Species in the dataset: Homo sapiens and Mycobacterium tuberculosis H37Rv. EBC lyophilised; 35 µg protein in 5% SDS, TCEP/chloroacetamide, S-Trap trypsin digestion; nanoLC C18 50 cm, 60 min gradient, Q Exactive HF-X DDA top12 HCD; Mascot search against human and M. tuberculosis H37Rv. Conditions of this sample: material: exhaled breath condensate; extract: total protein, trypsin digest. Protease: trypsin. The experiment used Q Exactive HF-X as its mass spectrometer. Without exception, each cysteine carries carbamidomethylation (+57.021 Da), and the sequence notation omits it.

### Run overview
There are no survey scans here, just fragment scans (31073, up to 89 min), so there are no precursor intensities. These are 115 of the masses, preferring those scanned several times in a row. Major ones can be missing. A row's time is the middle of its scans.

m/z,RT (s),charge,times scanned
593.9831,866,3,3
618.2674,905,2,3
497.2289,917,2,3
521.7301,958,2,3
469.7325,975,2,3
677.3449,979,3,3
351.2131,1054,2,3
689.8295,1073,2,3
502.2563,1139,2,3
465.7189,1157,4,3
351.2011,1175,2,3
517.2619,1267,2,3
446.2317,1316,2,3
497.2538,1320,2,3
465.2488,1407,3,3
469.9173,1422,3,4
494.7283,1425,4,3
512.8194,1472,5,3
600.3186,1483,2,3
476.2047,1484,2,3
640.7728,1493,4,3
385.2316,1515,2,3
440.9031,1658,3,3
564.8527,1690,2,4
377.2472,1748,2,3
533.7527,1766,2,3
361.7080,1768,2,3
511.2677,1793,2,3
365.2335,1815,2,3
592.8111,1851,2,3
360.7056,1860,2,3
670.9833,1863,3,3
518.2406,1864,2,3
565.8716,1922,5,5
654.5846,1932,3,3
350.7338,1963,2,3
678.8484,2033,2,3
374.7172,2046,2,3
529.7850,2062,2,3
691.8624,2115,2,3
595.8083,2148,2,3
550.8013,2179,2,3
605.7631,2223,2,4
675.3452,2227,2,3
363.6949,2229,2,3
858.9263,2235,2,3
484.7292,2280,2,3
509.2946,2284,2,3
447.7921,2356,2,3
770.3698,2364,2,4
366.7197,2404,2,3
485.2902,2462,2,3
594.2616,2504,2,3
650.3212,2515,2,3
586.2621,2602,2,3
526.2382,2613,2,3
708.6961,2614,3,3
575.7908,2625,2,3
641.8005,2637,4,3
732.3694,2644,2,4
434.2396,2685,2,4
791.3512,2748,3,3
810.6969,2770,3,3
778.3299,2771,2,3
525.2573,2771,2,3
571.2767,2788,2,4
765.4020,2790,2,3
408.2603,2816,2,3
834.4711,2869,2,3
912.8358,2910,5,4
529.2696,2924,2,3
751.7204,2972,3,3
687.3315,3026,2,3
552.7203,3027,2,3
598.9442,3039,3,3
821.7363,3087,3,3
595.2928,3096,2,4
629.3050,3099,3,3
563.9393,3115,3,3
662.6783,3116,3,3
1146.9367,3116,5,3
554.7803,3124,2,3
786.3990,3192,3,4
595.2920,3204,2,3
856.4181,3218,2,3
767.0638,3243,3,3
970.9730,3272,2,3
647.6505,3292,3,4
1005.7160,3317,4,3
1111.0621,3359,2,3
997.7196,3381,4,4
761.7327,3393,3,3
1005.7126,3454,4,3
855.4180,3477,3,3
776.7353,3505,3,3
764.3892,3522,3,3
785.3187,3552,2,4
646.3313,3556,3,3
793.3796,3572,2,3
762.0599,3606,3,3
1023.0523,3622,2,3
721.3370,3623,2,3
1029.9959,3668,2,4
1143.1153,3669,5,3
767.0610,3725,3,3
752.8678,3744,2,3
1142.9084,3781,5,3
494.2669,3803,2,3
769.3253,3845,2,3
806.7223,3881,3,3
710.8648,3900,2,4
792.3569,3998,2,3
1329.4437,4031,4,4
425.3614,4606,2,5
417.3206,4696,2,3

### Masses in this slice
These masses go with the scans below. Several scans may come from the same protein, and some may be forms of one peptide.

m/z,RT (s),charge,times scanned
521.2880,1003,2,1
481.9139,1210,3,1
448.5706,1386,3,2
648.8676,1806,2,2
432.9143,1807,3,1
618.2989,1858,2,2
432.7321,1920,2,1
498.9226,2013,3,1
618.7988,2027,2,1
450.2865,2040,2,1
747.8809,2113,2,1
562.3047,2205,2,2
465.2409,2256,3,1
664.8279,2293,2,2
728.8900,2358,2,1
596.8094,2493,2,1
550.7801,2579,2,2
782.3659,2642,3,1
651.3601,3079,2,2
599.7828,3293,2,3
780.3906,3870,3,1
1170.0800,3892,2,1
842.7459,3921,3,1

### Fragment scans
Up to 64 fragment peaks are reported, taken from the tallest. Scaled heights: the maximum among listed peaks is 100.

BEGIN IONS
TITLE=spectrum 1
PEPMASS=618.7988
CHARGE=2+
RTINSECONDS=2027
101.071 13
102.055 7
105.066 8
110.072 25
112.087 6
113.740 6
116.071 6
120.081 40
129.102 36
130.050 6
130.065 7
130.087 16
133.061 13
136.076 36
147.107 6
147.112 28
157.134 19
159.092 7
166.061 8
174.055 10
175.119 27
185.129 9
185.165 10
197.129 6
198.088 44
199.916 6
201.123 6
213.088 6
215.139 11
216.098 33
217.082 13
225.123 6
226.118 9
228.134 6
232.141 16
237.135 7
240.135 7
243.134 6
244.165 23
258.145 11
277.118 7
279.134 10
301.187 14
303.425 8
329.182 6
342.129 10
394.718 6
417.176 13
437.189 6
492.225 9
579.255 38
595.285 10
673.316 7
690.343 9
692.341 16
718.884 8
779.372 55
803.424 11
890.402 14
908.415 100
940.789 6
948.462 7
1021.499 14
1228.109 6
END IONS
Call: GSAIESLSMEGR [0.99]
From: 3-isopropylmalate dehydratase large subunit (leuC, P9WQF5, Mycobacterium tuberculosis)
Assigned peaks: y1+ (175.119) | y2+ (232.141) | y4+ (492.225) | y5+ (579.255) | y6+ (692.341) | y7+ (779.372) | y8+ (908.415) | y9+ (1021.499) | b3+ (216.098) | b4+ (329.182) | y8-H2O+ (890.402) | b3-H2O+ (198.088) | a4+ (301.187) | imm E (102.055) | imm R-NH3 (112.087)

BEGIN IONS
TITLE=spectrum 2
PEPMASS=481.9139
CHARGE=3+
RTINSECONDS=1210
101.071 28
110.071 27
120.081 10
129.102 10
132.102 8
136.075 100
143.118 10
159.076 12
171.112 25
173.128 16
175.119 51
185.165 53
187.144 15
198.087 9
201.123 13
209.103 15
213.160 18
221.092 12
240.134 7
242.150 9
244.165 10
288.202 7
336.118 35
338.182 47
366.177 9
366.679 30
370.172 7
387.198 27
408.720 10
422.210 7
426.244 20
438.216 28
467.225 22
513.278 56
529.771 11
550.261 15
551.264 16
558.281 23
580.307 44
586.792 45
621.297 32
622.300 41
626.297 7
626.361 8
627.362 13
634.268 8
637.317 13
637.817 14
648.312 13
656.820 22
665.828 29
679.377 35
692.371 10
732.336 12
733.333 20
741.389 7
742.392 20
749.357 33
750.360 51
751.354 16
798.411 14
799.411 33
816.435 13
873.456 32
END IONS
Call: IGTGGGQGHVIEYR [0.90]
From: 3-isopropylmalate dehydratase large subunit (leuC, P9WQF5, Mycobacterium tuberculosis)
Assigned peaks: y1+ (175.119) | y2+ (338.182) | y3+ (467.225) | y4+ (580.307) | y5+ (679.377) | y6+ (816.435) | y6++ (408.720) | y7+ (873.456) | y9++ (529.771) | y10++ (558.281) | y11++ (586.792) | y12++ (637.317) | y13++ (665.828) | b2+ (171.112) | y6-NH3+ (799.411) | y13-H2O++ (656.820) | a2+ (143.118) | a3+ (244.165) | int. GT (159.076) | int. VI-CO (185.165) | int. VI (213.160) | imm Q (101.071) | imm H (110.071) | imm Y (136.075) | y12++ M+1 (637.817)
Probable second peptide in the scan: YGDISGPPR [z=2] - b2+ (221.092) | b3+ (336.118) | y4+ (426.244) | y5+ (513.278) | y6+ (626.361) | y7+ (741.389) | y8+ (798.411)

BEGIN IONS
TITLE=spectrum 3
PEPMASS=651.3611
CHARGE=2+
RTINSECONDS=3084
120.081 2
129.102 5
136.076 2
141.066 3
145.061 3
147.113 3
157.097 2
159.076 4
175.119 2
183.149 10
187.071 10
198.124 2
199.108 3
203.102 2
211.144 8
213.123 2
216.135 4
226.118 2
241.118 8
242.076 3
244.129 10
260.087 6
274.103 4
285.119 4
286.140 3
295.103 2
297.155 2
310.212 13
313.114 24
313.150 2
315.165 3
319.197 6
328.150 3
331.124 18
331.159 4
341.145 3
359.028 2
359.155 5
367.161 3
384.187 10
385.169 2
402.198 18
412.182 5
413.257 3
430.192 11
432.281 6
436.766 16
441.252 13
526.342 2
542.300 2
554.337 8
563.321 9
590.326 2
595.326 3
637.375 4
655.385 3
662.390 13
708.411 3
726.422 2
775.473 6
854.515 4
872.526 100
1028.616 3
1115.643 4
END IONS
Call: ADSGVPIVMLTAK [0.99]
From: DNA-binding response regulator MtrA (mtrA, P9WGM7, Mycobacterium tuberculosis)
Assigned peaks: y1+ (147.113) | y3+ (319.197) | y4+ (432.281) | y5+ (563.321) | y6+ (662.390) | y7+ (775.473) | y8+ (872.526) | y8++ (436.766) | y10+ (1028.616) | y11+ (1115.643) | b2+ (187.071) | b3+ (274.103) | b4+ (331.124) | b5+ (430.192) | y1-H2O+ (129.102) | y8-H2O+ (854.515) | b4-H2O+ (313.114) | b5-H2O+ (412.182) | a2+ (159.076) | a5+ (402.198) | int. SG (145.061) | int. GV (157.097) | int. PI-CO (183.149) | int. PI (211.144) | int. SGV-H2O (226.118) | int. DSG-H2O (242.076) | int. SGV (244.129) | int. DSG (260.087) | int. VPI (310.212) | int. DSGV (359.155) | int. PIVM (441.252) | int. PIVML (554.337) | int. PIVMLT (655.385)

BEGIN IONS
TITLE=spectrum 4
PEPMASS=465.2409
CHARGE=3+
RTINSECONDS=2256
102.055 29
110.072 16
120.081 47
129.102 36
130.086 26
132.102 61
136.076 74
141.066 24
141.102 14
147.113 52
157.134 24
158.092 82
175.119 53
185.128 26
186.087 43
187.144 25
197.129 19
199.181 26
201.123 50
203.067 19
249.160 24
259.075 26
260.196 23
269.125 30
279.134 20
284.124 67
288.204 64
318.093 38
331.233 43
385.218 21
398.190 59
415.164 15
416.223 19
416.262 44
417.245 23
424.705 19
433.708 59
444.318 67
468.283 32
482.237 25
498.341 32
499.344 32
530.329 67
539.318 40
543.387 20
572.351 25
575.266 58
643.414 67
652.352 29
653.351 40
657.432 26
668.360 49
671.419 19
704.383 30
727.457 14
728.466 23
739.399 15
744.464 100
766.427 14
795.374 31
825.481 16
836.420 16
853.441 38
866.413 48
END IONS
Call: RLDGHTDAPADLL [0.99]
From: ESX-3 secretion system protein EccE3 (eccE3, P9WJE4, Mycobacterium tuberculosis)
Assigned peaks: y1+ (132.102) | b3+ (385.218) | b7+ (795.374) | b7++ (398.190) | b8+ (866.413) | b8++ (433.708) | b9++ (482.237) | b11++ (575.266) | b8-H2O++ (424.705) | imm H (110.072)

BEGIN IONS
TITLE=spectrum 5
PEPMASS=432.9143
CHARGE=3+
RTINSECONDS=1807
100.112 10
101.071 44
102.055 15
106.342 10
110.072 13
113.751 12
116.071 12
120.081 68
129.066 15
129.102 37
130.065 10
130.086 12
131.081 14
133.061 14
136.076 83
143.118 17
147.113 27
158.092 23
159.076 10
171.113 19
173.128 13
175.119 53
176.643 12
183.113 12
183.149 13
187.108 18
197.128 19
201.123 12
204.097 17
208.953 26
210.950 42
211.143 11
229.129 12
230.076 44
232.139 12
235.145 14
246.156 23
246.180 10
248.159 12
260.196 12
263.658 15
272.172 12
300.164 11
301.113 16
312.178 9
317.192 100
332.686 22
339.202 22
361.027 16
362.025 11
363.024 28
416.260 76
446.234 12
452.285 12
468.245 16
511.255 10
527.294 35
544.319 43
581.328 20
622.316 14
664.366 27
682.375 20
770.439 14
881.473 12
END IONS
Call: IPLQETAQVAAR [0.99]
From: ESX-3 secretion system protein EccE3 (eccE3, P9WJE4, Mycobacterium tuberculosis)
Assigned peaks: y1+ (175.119) | y2+ (246.156) | y3+ (317.192) | y4+ (416.260) | y5+ (544.319) | b2+ (211.143) | b4+ (452.285) | b5+ (581.328) | b6+ (682.375) | b8+ (881.473) | y1-NH3+ (158.092) | y2-NH3+ (229.129) | y3-NH3+ (300.164) | y5-NH3+ (527.294) | b6-H2O+ (664.366) | a2+ (183.149) | int. PLQ (339.202) | int. PLQE (468.245) | imm Q (101.071) | imm E (102.055)

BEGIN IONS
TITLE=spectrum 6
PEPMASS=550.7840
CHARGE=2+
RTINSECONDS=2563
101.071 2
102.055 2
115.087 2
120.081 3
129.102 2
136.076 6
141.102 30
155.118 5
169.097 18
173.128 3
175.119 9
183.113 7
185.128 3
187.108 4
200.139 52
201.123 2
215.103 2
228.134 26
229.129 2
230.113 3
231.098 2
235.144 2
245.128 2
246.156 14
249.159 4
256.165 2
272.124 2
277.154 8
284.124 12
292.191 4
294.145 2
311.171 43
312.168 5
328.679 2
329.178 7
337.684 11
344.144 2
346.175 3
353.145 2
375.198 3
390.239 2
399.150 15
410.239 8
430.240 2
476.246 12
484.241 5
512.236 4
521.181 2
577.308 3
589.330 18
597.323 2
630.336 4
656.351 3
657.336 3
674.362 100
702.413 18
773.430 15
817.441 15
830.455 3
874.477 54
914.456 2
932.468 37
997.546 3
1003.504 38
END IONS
Call: PADDLLTEAR [0.99]
From: Probable enoyl-CoA hydratase EchA8 (echA8, P9WNN9, Mycobacterium tuberculosis)
Assigned peaks: y1+ (175.119) | y2+ (246.156) | y3+ (375.198) | y4+ (476.246) | y5+ (589.330) | y6+ (702.413) | y7+ (817.441) | y8+ (932.468) | y9+ (1003.504) | b2+ (169.097) | b3+ (284.124) | b4+ (399.150) | b5+ (512.236) | y2-NH3+ (229.129) | y8-H2O+ (914.456) | a2+ (141.102) | a5+ (484.241) | int. DDL (344.144) | imm E (102.055)

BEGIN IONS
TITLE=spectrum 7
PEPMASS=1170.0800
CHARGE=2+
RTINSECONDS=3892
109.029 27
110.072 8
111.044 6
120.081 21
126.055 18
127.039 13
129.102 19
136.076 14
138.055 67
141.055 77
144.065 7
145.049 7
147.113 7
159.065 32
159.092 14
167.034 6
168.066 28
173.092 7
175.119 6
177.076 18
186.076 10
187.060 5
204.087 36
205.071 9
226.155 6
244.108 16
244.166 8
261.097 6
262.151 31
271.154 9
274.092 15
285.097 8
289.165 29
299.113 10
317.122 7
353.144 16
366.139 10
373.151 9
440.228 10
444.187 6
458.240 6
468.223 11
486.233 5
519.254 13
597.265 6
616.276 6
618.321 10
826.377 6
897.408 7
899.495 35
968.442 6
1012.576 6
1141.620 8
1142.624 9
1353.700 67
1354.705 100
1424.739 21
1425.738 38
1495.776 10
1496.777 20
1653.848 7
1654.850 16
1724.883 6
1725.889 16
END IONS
Call: EIGWEAGTAAPDEIPALVAADSR [0.99]
From: ESX-3 secretion system protein EccE3 (eccE3, P9WJE4, Mycobacterium tuberculosis)
Assigned peaks: y1+ (175.119) | y2+ (262.151) | y5+ (519.254) | y6+ (618.321) | y9+ (899.495) | y10+ (1012.576) | y11+ (1141.620) | y13+ (1353.700) | y14+ (1424.739) | y15+ (1495.776) | y17+ (1653.848) | y18+ (1724.883) | b4+ (486.233) | b4-H2O+ (468.223) | b5-H2O+ (597.265) | b8-H2O+ (826.377) | b9-H2O+ (897.408) | b10-H2O+ (968.442) | a4+ (458.240) | int. GWE (373.151) | int. GWEA (444.187) | imm W (159.092) | y11+ M+1 (1142.624) | y13+ M+1 (1354.705)

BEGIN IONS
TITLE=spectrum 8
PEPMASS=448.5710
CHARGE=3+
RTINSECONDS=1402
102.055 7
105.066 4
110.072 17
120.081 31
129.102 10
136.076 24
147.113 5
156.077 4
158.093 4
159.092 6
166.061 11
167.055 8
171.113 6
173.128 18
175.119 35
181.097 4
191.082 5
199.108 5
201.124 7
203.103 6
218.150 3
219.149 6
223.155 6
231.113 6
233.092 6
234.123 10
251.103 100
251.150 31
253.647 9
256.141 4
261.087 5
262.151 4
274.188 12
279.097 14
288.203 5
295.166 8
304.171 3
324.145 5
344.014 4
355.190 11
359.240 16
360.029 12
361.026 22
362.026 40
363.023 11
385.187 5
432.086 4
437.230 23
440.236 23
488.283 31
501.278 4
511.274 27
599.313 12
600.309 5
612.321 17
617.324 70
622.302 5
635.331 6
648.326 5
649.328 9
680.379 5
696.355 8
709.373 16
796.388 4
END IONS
Call: LHWPTPTAGAHR [0.99]
From: ESX-3 secretion system protein EccE3 (eccE3, P9WJE4, Mycobacterium tuberculosis)
Assigned peaks: y1+ (175.119) | y4+ (440.236) | y5+ (511.274) | y5++ (256.141) | y6+ (612.321) | y7+ (709.373) | y7++ (355.190) | b2+ (251.150) | b3+ (437.230) | b5+ (635.331) | y1-NH3+ (158.093) | b5-H2O+ (617.324) | a2+ (223.155) | int. WPT (385.187) | imm H (110.072) | imm W (159.092)

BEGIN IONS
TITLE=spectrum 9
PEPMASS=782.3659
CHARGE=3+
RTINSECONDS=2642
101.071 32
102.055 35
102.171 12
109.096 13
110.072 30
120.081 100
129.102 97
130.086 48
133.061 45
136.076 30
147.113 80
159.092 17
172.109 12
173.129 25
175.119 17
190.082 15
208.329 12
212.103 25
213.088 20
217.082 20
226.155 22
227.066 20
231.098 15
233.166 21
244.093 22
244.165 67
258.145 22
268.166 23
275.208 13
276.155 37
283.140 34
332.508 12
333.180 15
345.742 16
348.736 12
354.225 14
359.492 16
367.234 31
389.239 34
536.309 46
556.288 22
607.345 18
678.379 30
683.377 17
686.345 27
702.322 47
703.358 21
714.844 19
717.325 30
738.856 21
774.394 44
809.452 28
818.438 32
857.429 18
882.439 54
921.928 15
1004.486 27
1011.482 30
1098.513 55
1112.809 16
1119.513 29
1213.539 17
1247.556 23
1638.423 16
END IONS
Call: LFHSAFATEDQSEGM[Oxidation]AAFIEK [0.99]
From: Probable enoyl-CoA hydratase EchA8 (echA8, P9WNN9, Mycobacterium tuberculosis)
Assigned peaks: y1+ (147.113) | y2+ (276.155) | y3+ (389.239) | y4+ (536.309) | y5+ (607.345) | y6+ (678.379) | y8+ (882.439) | y9+ (1011.482) | y10+ (1098.513) | b5+ (556.288) | b6+ (703.358) | b7+ (774.394) | b9+ (1004.486) | b10+ (1119.513) | y1-H2O+ (129.102) | y1-NH3+ (130.086) | y2-H2O+ (258.145) | y8-CH4SO+ (818.438) | b8-H2O+ (857.429) | a2+ (233.166) | int. TE-H2O (213.088) | int. SE (217.082) | int. TE (231.098) | int. DQ (244.093) | imm Q (101.071) | imm E (102.055) | imm H (110.072) | imm F (120.081)

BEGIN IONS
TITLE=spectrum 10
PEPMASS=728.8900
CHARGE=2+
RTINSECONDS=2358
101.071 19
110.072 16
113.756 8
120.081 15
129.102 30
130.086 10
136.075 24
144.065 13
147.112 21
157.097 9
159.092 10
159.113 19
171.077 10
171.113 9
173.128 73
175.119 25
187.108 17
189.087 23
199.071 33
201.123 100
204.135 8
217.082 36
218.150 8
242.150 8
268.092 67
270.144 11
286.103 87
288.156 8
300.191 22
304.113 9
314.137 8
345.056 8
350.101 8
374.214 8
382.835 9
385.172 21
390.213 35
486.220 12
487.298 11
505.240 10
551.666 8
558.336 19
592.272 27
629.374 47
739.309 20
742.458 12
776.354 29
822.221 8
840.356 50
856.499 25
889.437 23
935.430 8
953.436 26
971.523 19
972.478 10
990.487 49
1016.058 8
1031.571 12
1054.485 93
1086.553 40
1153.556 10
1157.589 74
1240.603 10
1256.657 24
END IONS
Call: TVVADDNLAALQAR [0.99]
From: ESX-3 secretion system protein EccE3 (eccE3, P9WJE4, Mycobacterium tuberculosis)
Assigned peaks: y1+ (175.119) | y3+ (374.214) | y4+ (487.298) | y5+ (558.336) | y6+ (629.374) | y7+ (742.458) | y8+ (856.499) | y9+ (971.523) | y10+ (1086.553) | y11+ (1157.589) | y12+ (1256.657) | b2+ (201.123) | b3+ (300.191) | a2+ (173.128) | imm Q (101.071)

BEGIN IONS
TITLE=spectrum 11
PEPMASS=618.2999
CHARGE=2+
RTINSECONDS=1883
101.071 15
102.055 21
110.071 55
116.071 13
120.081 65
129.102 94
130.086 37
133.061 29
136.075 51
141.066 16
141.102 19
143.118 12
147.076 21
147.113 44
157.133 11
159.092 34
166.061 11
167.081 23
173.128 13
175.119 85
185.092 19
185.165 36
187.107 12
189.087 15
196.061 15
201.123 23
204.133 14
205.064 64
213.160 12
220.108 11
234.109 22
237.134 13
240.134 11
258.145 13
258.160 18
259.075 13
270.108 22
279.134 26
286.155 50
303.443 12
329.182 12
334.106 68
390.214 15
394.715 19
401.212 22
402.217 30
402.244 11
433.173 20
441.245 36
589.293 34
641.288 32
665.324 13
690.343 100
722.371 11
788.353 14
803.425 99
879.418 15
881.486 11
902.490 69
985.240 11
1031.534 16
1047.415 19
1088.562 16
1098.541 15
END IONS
Call: M[Oxidation]GEVLTGELDR [0.99]
From: ESX-1 secretion system protein EccCa1 (eccCa1, P9WNB3, Mycobacterium tuberculosis)
Assigned peaks: y1+ (175.119) | y5+ (589.293) | y6+ (690.343) | y7+ (803.425) | y7++ (402.217) | y8+ (902.490) | y9+ (1031.534) | y10+ (1088.562) | b2+ (205.064) | b3+ (334.106) | b4+ (433.173) | b2-CH4SO+ (141.066) | b3-CH4SO+ (270.108) | imm E (102.055)

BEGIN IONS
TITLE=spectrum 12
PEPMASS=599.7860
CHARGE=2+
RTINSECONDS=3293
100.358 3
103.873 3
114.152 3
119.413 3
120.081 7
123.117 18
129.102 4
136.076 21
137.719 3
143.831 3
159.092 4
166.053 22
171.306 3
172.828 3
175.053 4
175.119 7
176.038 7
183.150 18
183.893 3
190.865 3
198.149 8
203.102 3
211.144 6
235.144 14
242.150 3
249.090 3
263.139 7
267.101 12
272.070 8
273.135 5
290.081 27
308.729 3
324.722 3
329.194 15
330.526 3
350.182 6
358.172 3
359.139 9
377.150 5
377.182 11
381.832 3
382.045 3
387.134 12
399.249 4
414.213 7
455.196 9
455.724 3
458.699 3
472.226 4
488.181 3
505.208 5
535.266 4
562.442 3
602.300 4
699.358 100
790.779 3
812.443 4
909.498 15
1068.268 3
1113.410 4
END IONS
Call: [Formyl]-M[Oxidation]NPIPSWPGR [0.90]
From: ESX-3 secretion system protein EccE3 (eccE3, P9WJE4, Mycobacterium tuberculosis)
Assigned peaks: y1+ (175.119) | y3+ (329.194) | y5+ (602.300) | y6+ (699.358) | y6++ (350.182) | y7+ (812.443) | y8+ (909.498) | b1+ (176.038) | b2+ (290.081) | b3+ (387.134) | b2-H2O+ (272.070) | a3+ (359.139) | int. PI-CO (183.150) | int. PI (211.144) | imm W (159.092)

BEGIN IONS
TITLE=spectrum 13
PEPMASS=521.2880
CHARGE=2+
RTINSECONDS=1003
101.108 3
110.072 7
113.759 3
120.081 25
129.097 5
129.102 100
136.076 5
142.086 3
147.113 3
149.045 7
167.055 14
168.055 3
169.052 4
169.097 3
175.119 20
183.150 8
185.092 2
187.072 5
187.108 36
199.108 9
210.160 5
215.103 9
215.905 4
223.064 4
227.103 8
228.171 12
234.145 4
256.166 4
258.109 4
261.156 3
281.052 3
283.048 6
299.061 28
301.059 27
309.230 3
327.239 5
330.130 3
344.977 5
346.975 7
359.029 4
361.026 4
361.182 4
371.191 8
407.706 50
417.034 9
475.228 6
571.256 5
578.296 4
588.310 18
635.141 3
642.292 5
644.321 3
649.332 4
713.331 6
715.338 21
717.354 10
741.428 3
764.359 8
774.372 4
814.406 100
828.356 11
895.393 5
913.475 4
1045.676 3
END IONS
Call: KVPEINADR [0.99]
From: ESX-1 secretion system protein EccCa1 (eccCa1, P9WNB3, Mycobacterium tuberculosis)
Assigned peaks: y1+ (175.119) | y3+ (361.182) | y4+ (475.228) | y5+ (588.310) | y6+ (717.354) | y7+ (814.406) | y7++ (407.706) | y8+ (913.475) | b2+ (228.171) | b2-H2O+ (210.160) | a1+ (101.108)
Probable second peptide in the scan: DVDAAYM[Oxidation]NK [z=2] - y1+ (147.113) | b2+ (215.103) | y2+ (261.156) | b3+ (330.130) | y4+ (571.256) | y5+ (642.292) | y6+ (713.331) | y7+ (828.356)

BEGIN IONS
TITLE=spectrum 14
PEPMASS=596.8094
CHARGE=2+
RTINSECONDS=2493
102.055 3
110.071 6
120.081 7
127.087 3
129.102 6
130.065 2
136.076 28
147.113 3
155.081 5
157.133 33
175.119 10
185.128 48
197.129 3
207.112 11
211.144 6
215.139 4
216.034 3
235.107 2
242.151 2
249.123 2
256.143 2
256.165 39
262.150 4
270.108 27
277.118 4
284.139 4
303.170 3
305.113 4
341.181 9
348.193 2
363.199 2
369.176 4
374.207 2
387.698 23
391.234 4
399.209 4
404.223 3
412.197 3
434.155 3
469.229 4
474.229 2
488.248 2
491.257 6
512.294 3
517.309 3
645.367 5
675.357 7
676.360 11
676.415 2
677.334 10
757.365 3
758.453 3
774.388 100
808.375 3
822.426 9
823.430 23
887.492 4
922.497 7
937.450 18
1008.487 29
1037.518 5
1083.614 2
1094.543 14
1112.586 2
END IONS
Call: ALAYPWQSTR [0.99]
From: ESX-3 secretion system protein EccE3 (eccE3, P9WJE4, Mycobacterium tuberculosis)
Assigned peaks: y1+ (175.119) | y3+ (363.199) | y4+ (491.257) | y5+ (677.334) | y6+ (774.388) | y6++ (387.698) | y7+ (937.450) | y7++ (469.229) | y8+ (1008.487) | b2+ (185.128) | b3+ (256.165) | y4-NH3+ (474.229) | y6-NH3+ (757.365) | a2+ (157.133) | int. AY-CO (207.112) | int. AY (235.107) | int. PW-CO (256.143) | int. PW (284.139) | int. LAY (348.193) | int. PWQ (412.197) | imm Y (136.076)

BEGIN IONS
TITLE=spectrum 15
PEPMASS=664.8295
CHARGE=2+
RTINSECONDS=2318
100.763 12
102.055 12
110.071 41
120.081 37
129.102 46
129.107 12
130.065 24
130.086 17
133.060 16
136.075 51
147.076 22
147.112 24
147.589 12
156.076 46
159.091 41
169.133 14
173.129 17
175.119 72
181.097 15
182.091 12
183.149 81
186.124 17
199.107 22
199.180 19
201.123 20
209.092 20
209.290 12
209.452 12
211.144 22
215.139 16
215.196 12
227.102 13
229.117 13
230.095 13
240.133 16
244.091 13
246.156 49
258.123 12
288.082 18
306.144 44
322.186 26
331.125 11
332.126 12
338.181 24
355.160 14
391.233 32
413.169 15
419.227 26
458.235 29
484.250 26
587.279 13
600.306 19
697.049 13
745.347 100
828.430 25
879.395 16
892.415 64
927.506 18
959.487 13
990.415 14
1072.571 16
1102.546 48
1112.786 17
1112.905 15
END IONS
Call: EPPLFGTEPDAR [0.99]
From: Methyltransferase domain-containing protein (Rv2423, P71925, Mycobacterium tuberculosis)
Assigned peaks: y1+ (175.119) | y2+ (246.156) | y4+ (458.235) | y5+ (587.279) | y7+ (745.347) | y8+ (892.415) | y10+ (1102.546) | y11++ (600.306) | b2+ (227.102) | b2-H2O+ (209.092) | b3-H2O+ (306.144) | b4-H2O+ (419.227) | a1+ (102.055) | a2+ (199.107) | int. EPDA (413.169) | imm F (120.081)

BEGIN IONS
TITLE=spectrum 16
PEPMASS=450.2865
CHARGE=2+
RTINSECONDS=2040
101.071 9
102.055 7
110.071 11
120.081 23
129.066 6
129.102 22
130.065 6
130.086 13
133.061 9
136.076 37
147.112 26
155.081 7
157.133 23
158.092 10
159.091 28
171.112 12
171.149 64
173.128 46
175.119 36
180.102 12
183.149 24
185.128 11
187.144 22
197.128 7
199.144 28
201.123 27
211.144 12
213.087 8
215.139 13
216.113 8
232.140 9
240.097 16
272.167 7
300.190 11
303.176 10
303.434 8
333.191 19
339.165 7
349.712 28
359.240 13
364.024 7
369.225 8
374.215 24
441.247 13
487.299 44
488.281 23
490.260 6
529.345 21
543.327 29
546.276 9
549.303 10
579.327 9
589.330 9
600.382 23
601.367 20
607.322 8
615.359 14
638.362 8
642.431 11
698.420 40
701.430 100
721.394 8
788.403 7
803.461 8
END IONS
Call: VVTLLAAGR [0.99]
From: Triple specificity protein phosphatase PtpB (ptpB, I6WXK4, Mycobacterium tuberculosis)
Assigned peaks: y1+ (175.119) | y2+ (232.140) | y3+ (303.176) | y4+ (374.215) | y5+ (487.299) | y6+ (600.382) | y7+ (701.430) | b2+ (199.144) | b3+ (300.190) | y1-NH3+ (158.092) | a2+ (171.149)

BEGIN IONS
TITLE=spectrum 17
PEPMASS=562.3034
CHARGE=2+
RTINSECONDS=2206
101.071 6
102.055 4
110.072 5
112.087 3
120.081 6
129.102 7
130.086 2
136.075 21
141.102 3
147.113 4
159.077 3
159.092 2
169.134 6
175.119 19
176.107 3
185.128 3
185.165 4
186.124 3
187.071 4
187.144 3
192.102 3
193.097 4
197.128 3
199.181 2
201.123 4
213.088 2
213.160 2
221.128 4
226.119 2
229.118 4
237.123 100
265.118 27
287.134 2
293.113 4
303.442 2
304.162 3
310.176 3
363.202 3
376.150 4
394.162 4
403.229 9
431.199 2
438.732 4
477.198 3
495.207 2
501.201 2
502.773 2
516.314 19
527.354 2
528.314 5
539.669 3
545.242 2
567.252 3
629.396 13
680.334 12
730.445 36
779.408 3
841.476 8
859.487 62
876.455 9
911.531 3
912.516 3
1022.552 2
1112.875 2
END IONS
Call: TYETILVER [0.99]
From: Probable enoyl-CoA hydratase EchA8 (echA8, P9WNN9, Mycobacterium tuberculosis)
Assigned peaks: y1+ (175.119) | y2+ (304.162) | y3+ (403.229) | y4+ (516.314) | y5+ (629.396) | y6+ (730.445) | y7+ (859.487) | y8+ (1022.552) | b2+ (265.118) | b3+ (394.162) | b4+ (495.207) | y2-NH3+ (287.134) | y7-H2O+ (841.476) | y8-H2O++ (502.773) | b3-H2O+ (376.150) | b4-H2O+ (477.198) | a2+ (237.123) | int. LV-CO (185.165) | int. VE-CO (201.123) | int. LV (213.160) | int. VE (229.118) | int. YE (293.113) | imm E (102.055) | imm R-NH3 (112.087) | imm Y (136.075)

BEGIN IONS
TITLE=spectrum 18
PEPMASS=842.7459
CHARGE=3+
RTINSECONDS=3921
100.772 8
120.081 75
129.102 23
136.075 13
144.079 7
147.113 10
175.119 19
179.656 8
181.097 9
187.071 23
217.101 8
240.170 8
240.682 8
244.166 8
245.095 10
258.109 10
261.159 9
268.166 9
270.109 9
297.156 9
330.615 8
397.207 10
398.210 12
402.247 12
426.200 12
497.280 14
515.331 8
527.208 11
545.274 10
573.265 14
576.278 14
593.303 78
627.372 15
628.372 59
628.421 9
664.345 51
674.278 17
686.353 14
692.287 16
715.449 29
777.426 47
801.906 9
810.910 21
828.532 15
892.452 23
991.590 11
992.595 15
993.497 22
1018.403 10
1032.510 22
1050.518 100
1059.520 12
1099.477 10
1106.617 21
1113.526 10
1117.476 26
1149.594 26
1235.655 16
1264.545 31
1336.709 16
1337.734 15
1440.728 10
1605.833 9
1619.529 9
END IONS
Call: none found

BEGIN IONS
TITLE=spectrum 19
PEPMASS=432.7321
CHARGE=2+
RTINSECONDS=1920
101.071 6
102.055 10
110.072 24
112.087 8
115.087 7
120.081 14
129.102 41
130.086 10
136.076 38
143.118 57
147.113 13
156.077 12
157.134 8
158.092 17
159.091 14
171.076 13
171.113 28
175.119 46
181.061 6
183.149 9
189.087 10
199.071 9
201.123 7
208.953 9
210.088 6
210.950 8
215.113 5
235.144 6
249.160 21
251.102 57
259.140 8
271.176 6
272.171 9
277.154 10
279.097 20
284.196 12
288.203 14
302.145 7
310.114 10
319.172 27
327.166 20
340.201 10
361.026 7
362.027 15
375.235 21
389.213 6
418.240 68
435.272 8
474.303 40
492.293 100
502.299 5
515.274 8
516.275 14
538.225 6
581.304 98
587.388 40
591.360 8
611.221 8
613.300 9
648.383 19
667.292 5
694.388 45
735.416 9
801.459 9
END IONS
Call: ESGVGFLR [0.99]
From: ESX-1 secretion system protein EccCa1 (eccCa1, P9WNB3, Mycobacterium tuberculosis)
Assigned peaks: y1+ (175.119) | y2+ (288.203) | y3+ (435.272) | y4+ (492.293) | y5+ (591.360) | y6+ (648.383) | y7+ (735.416) | y1-NH3+ (158.092) | y2-NH3+ (271.176) | b2-H2O+ (199.071) | a1+ (102.055) | a2+ (189.087) | imm R-NH3 (112.087) | imm F (120.081)

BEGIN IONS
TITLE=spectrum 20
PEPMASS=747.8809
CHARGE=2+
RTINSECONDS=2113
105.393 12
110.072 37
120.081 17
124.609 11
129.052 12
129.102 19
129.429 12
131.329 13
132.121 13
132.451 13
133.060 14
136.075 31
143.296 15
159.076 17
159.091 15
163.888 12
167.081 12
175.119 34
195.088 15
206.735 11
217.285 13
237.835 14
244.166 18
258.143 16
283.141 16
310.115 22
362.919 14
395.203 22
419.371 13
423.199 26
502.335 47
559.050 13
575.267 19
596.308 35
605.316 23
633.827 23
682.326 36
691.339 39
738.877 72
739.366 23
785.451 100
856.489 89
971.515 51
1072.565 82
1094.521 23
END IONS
Call: LDGHTDAPADLLTR [0.99]
From: ESX-3 secretion system protein EccE3 (eccE3, P9WJE4, Mycobacterium tuberculosis)
Assigned peaks: y1+ (175.119) | y4+ (502.335) | y7+ (785.451) | y8+ (856.489) | y9+ (971.515) | y10+ (1072.565) | y11++ (605.316) | y12++ (633.827) | y13++ (691.339) | b4+ (423.199) | y11-H2O++ (596.308) | a3+ (258.143) | a4+ (395.203) | prec-H2O++ (738.877) | prec-NH3++ (739.366) | int. GH (195.088) | int. DGH (310.115) | imm H (110.072)

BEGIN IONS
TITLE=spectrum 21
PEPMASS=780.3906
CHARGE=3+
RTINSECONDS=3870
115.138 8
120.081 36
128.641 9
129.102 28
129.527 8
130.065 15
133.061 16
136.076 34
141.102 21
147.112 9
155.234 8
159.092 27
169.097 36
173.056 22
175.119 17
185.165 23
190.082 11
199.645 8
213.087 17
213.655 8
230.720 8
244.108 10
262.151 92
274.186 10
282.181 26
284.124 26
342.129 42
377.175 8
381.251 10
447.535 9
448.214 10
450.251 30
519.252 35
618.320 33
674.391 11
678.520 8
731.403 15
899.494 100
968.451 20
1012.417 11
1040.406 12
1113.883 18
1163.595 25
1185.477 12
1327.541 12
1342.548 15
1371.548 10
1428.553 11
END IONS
The same neutral mass as scan 7, in a different charge state and at about the same time. Recurring here: scan 7's y1+, y2+, y5+, y6+ and y9+.
Call: EIGWEAGTAAPDEIPALVAADSR [0.90]
From: ESX-3 secretion system protein EccE3 (eccE3, P9WJE4, Mycobacterium tuberculosis)
Assigned peaks: y1+ (175.119) | y2+ (262.151) | y3+ (377.175) | y4+ (448.214) | y5+ (519.252) | y6+ (618.320) | y7+ (731.403) | y9+ (899.494) | y9++ (450.251) | b10-H2O+ (968.451) | int. IPA (282.181) | int. APD (284.124) | int. PDE (342.129) | int. PALV (381.251) | imm W (159.092)

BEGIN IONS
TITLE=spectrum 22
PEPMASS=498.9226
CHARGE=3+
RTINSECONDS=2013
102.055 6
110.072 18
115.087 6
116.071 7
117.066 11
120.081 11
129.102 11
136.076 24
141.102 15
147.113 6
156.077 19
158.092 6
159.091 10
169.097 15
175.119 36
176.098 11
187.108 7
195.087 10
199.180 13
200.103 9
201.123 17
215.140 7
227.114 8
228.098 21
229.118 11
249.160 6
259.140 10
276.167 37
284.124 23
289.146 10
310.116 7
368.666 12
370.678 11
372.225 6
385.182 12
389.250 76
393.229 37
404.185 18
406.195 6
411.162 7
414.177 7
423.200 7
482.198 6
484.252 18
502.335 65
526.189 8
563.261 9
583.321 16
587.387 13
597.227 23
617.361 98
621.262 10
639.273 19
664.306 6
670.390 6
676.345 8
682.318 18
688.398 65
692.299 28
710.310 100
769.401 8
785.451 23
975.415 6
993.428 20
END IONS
The same neutral mass as scan 20, in a different charge state, but 2 min earlier. The peaks in common include scan 20's b4+, y1+, y4+ and y7+.
Call: LDGHTDAPADLLTR [0.99]
From: ESX-3 secretion system protein EccE3 (eccE3, P9WJE4, Mycobacterium tuberculosis)
Assigned peaks: y1+ (175.119) | y2+ (276.167) | y3+ (389.250) | y4+ (502.335) | y5+ (617.361) | y6+ (688.398) | y7+ (785.451) | y7++ (393.229) | b2+ (229.118) | b4+ (423.200) | b6+ (639.273) | b7+ (710.310) | b8++ (404.185) | b10+ (993.428) | y1-NH3+ (158.092) | y2-NH3+ (259.140) | y3-NH3+ (372.225) | y6-H2O+ (670.390) | b6-H2O+ (621.262) | b7-H2O+ (692.299) | b10-H2O+ (975.415) | a2+ (201.123) | a7+ (682.318) | int. AP-CO (141.102) | int. AP (169.097) | int. GH (195.087) | int. LT (215.140) | int. DAP (284.124) | int. DGH (310.116) | int. DGHT (411.162) | imm H (110.072)

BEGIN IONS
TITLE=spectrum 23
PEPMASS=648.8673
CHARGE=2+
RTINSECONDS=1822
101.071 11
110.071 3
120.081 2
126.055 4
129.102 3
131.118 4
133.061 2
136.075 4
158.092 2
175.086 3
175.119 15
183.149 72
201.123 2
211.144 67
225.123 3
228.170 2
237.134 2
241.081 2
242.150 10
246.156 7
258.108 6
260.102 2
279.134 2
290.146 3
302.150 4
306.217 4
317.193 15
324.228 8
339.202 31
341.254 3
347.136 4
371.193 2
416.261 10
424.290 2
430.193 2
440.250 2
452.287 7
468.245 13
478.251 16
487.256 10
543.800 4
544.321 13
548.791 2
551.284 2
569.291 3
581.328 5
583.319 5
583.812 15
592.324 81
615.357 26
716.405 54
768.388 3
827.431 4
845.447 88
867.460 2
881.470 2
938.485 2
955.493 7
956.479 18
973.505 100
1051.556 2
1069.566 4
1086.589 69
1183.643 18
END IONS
The same neutral mass as scan 5, in a different charge state and at about the same time. Shared peaks include scan 5's b4+, b5+, b8+, y1+, y2+, y3+, y4+ and y5+.
Call: IPLQETAQVAAR [0.99]
From: ESX-3 secretion system protein EccE3 (eccE3, P9WJE4, Mycobacterium tuberculosis)
Assigned peaks: y1+ (175.119) | y2+ (246.156) | y3+ (317.193) | y4+ (416.261) | y5+ (544.321) | y6+ (615.357) | y7+ (716.405) | y8+ (845.447) | y9+ (973.505) | y9++ (487.256) | y10+ (1086.589) | y10++ (543.800) | y11+ (1183.643) | y11++ (592.324) | b2+ (211.144) | b3+ (324.228) | b4+ (452.287) | b5+ (581.328) | b8+ (881.470) | y1-NH3+ (158.092) | y8-H2O+ (827.431) | y9-H2O+ (955.493) | y9-NH3+ (956.479) | y9-H2O++ (478.251) | y10-NH3+ (1069.566) | y11-H2O++ (583.319) | y11-NH3++ (583.812) | b3-H2O+ (306.217) | a2+ (183.149) | a4+ (424.290) | int. LQ (242.150) | int. QE (258.108) | int. PLQ (339.202) | int. LQE (371.193) | int. QETA (430.193) | int. PLQE (468.245) | int. PLQET (569.291) | imm Q (101.071)

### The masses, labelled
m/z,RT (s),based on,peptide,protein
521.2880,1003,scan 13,KVPEINADR,eccCa1
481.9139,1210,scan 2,IGTGGGQGHVIEYR,leuC
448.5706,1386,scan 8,LHWPTPTAGAHR,eccE3
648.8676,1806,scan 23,IPLQETAQVAAR,eccE3
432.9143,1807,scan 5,IPLQETAQVAAR,eccE3
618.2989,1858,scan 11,M[Oxidation]GEVLTGELDR,eccCa1
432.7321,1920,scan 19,ESGVGFLR,eccCa1
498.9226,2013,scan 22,LDGHTDAPADLLTR,eccE3
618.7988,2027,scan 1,GSAIESLSMEGR,leuC
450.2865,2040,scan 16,VVTLLAAGR,ptpB
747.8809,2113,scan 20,LDGHTDAPADLLTR,eccE3
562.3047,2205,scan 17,TYETILVER,echA8
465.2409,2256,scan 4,RLDGHTDAPADLL,eccE3
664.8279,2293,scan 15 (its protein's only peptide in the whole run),EPPLFGTEPDAR,Methyltransferase domain-containing protein (P71925) (rests on one peptide)
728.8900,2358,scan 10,TVVADDNLAALQAR,eccE3
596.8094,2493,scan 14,ALAYPWQSTR,eccE3
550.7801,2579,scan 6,PADDLLTEAR,echA8
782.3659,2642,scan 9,LFHSAFATEDQSEGM[Oxidation]AAFIEK,echA8
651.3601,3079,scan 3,ADSGVPIVMLTAK,mtrA
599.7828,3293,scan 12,[Formyl]-M[Oxidation]NPIPSWPGR,eccE3
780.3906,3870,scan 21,EIGWEAGTAAPDEIPALVAADSR,eccE3
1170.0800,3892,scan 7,EIGWEAGTAAPDEIPALVAADSR,eccE3
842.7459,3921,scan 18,no label,-

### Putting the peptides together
- Scans 1 and 2: 2 peptides of 3-isopropylmalate dehydratase large subunit (leuC, P9WQF5, Mycobacterium tuberculosis). These scans cover residues 198-223 of its 473 residues.
- Scans 4, 5, 7, 8, 10, 12, 14, 20, 21, 22 and 23: 8 peptides of ESX-3 secretion system protein EccE3 (eccE3, P9WJE4, Mycobacterium tuberculosis). These scans cover residues 1-10, 24-33, 137-150, 154-165, 173-195 and 295-321 of its 331 residues.
- Scans 6, 9 and 17: 3 peptides of Probable enoyl-CoA hydratase EchA8 (echA8, P9WNN9, Mycobacterium tuberculosis). These scans cover residues 2-10, 181-190 and 229-249 of its 257 residues.
- Scans 11, 13 and 19: 3 peptides of ESX-1 secretion system protein EccCa1 (eccCa1, P9WNB3, Mycobacterium tuberculosis). These scans cover residues 94-102, 544-554 and 680-687 of its 747 residues.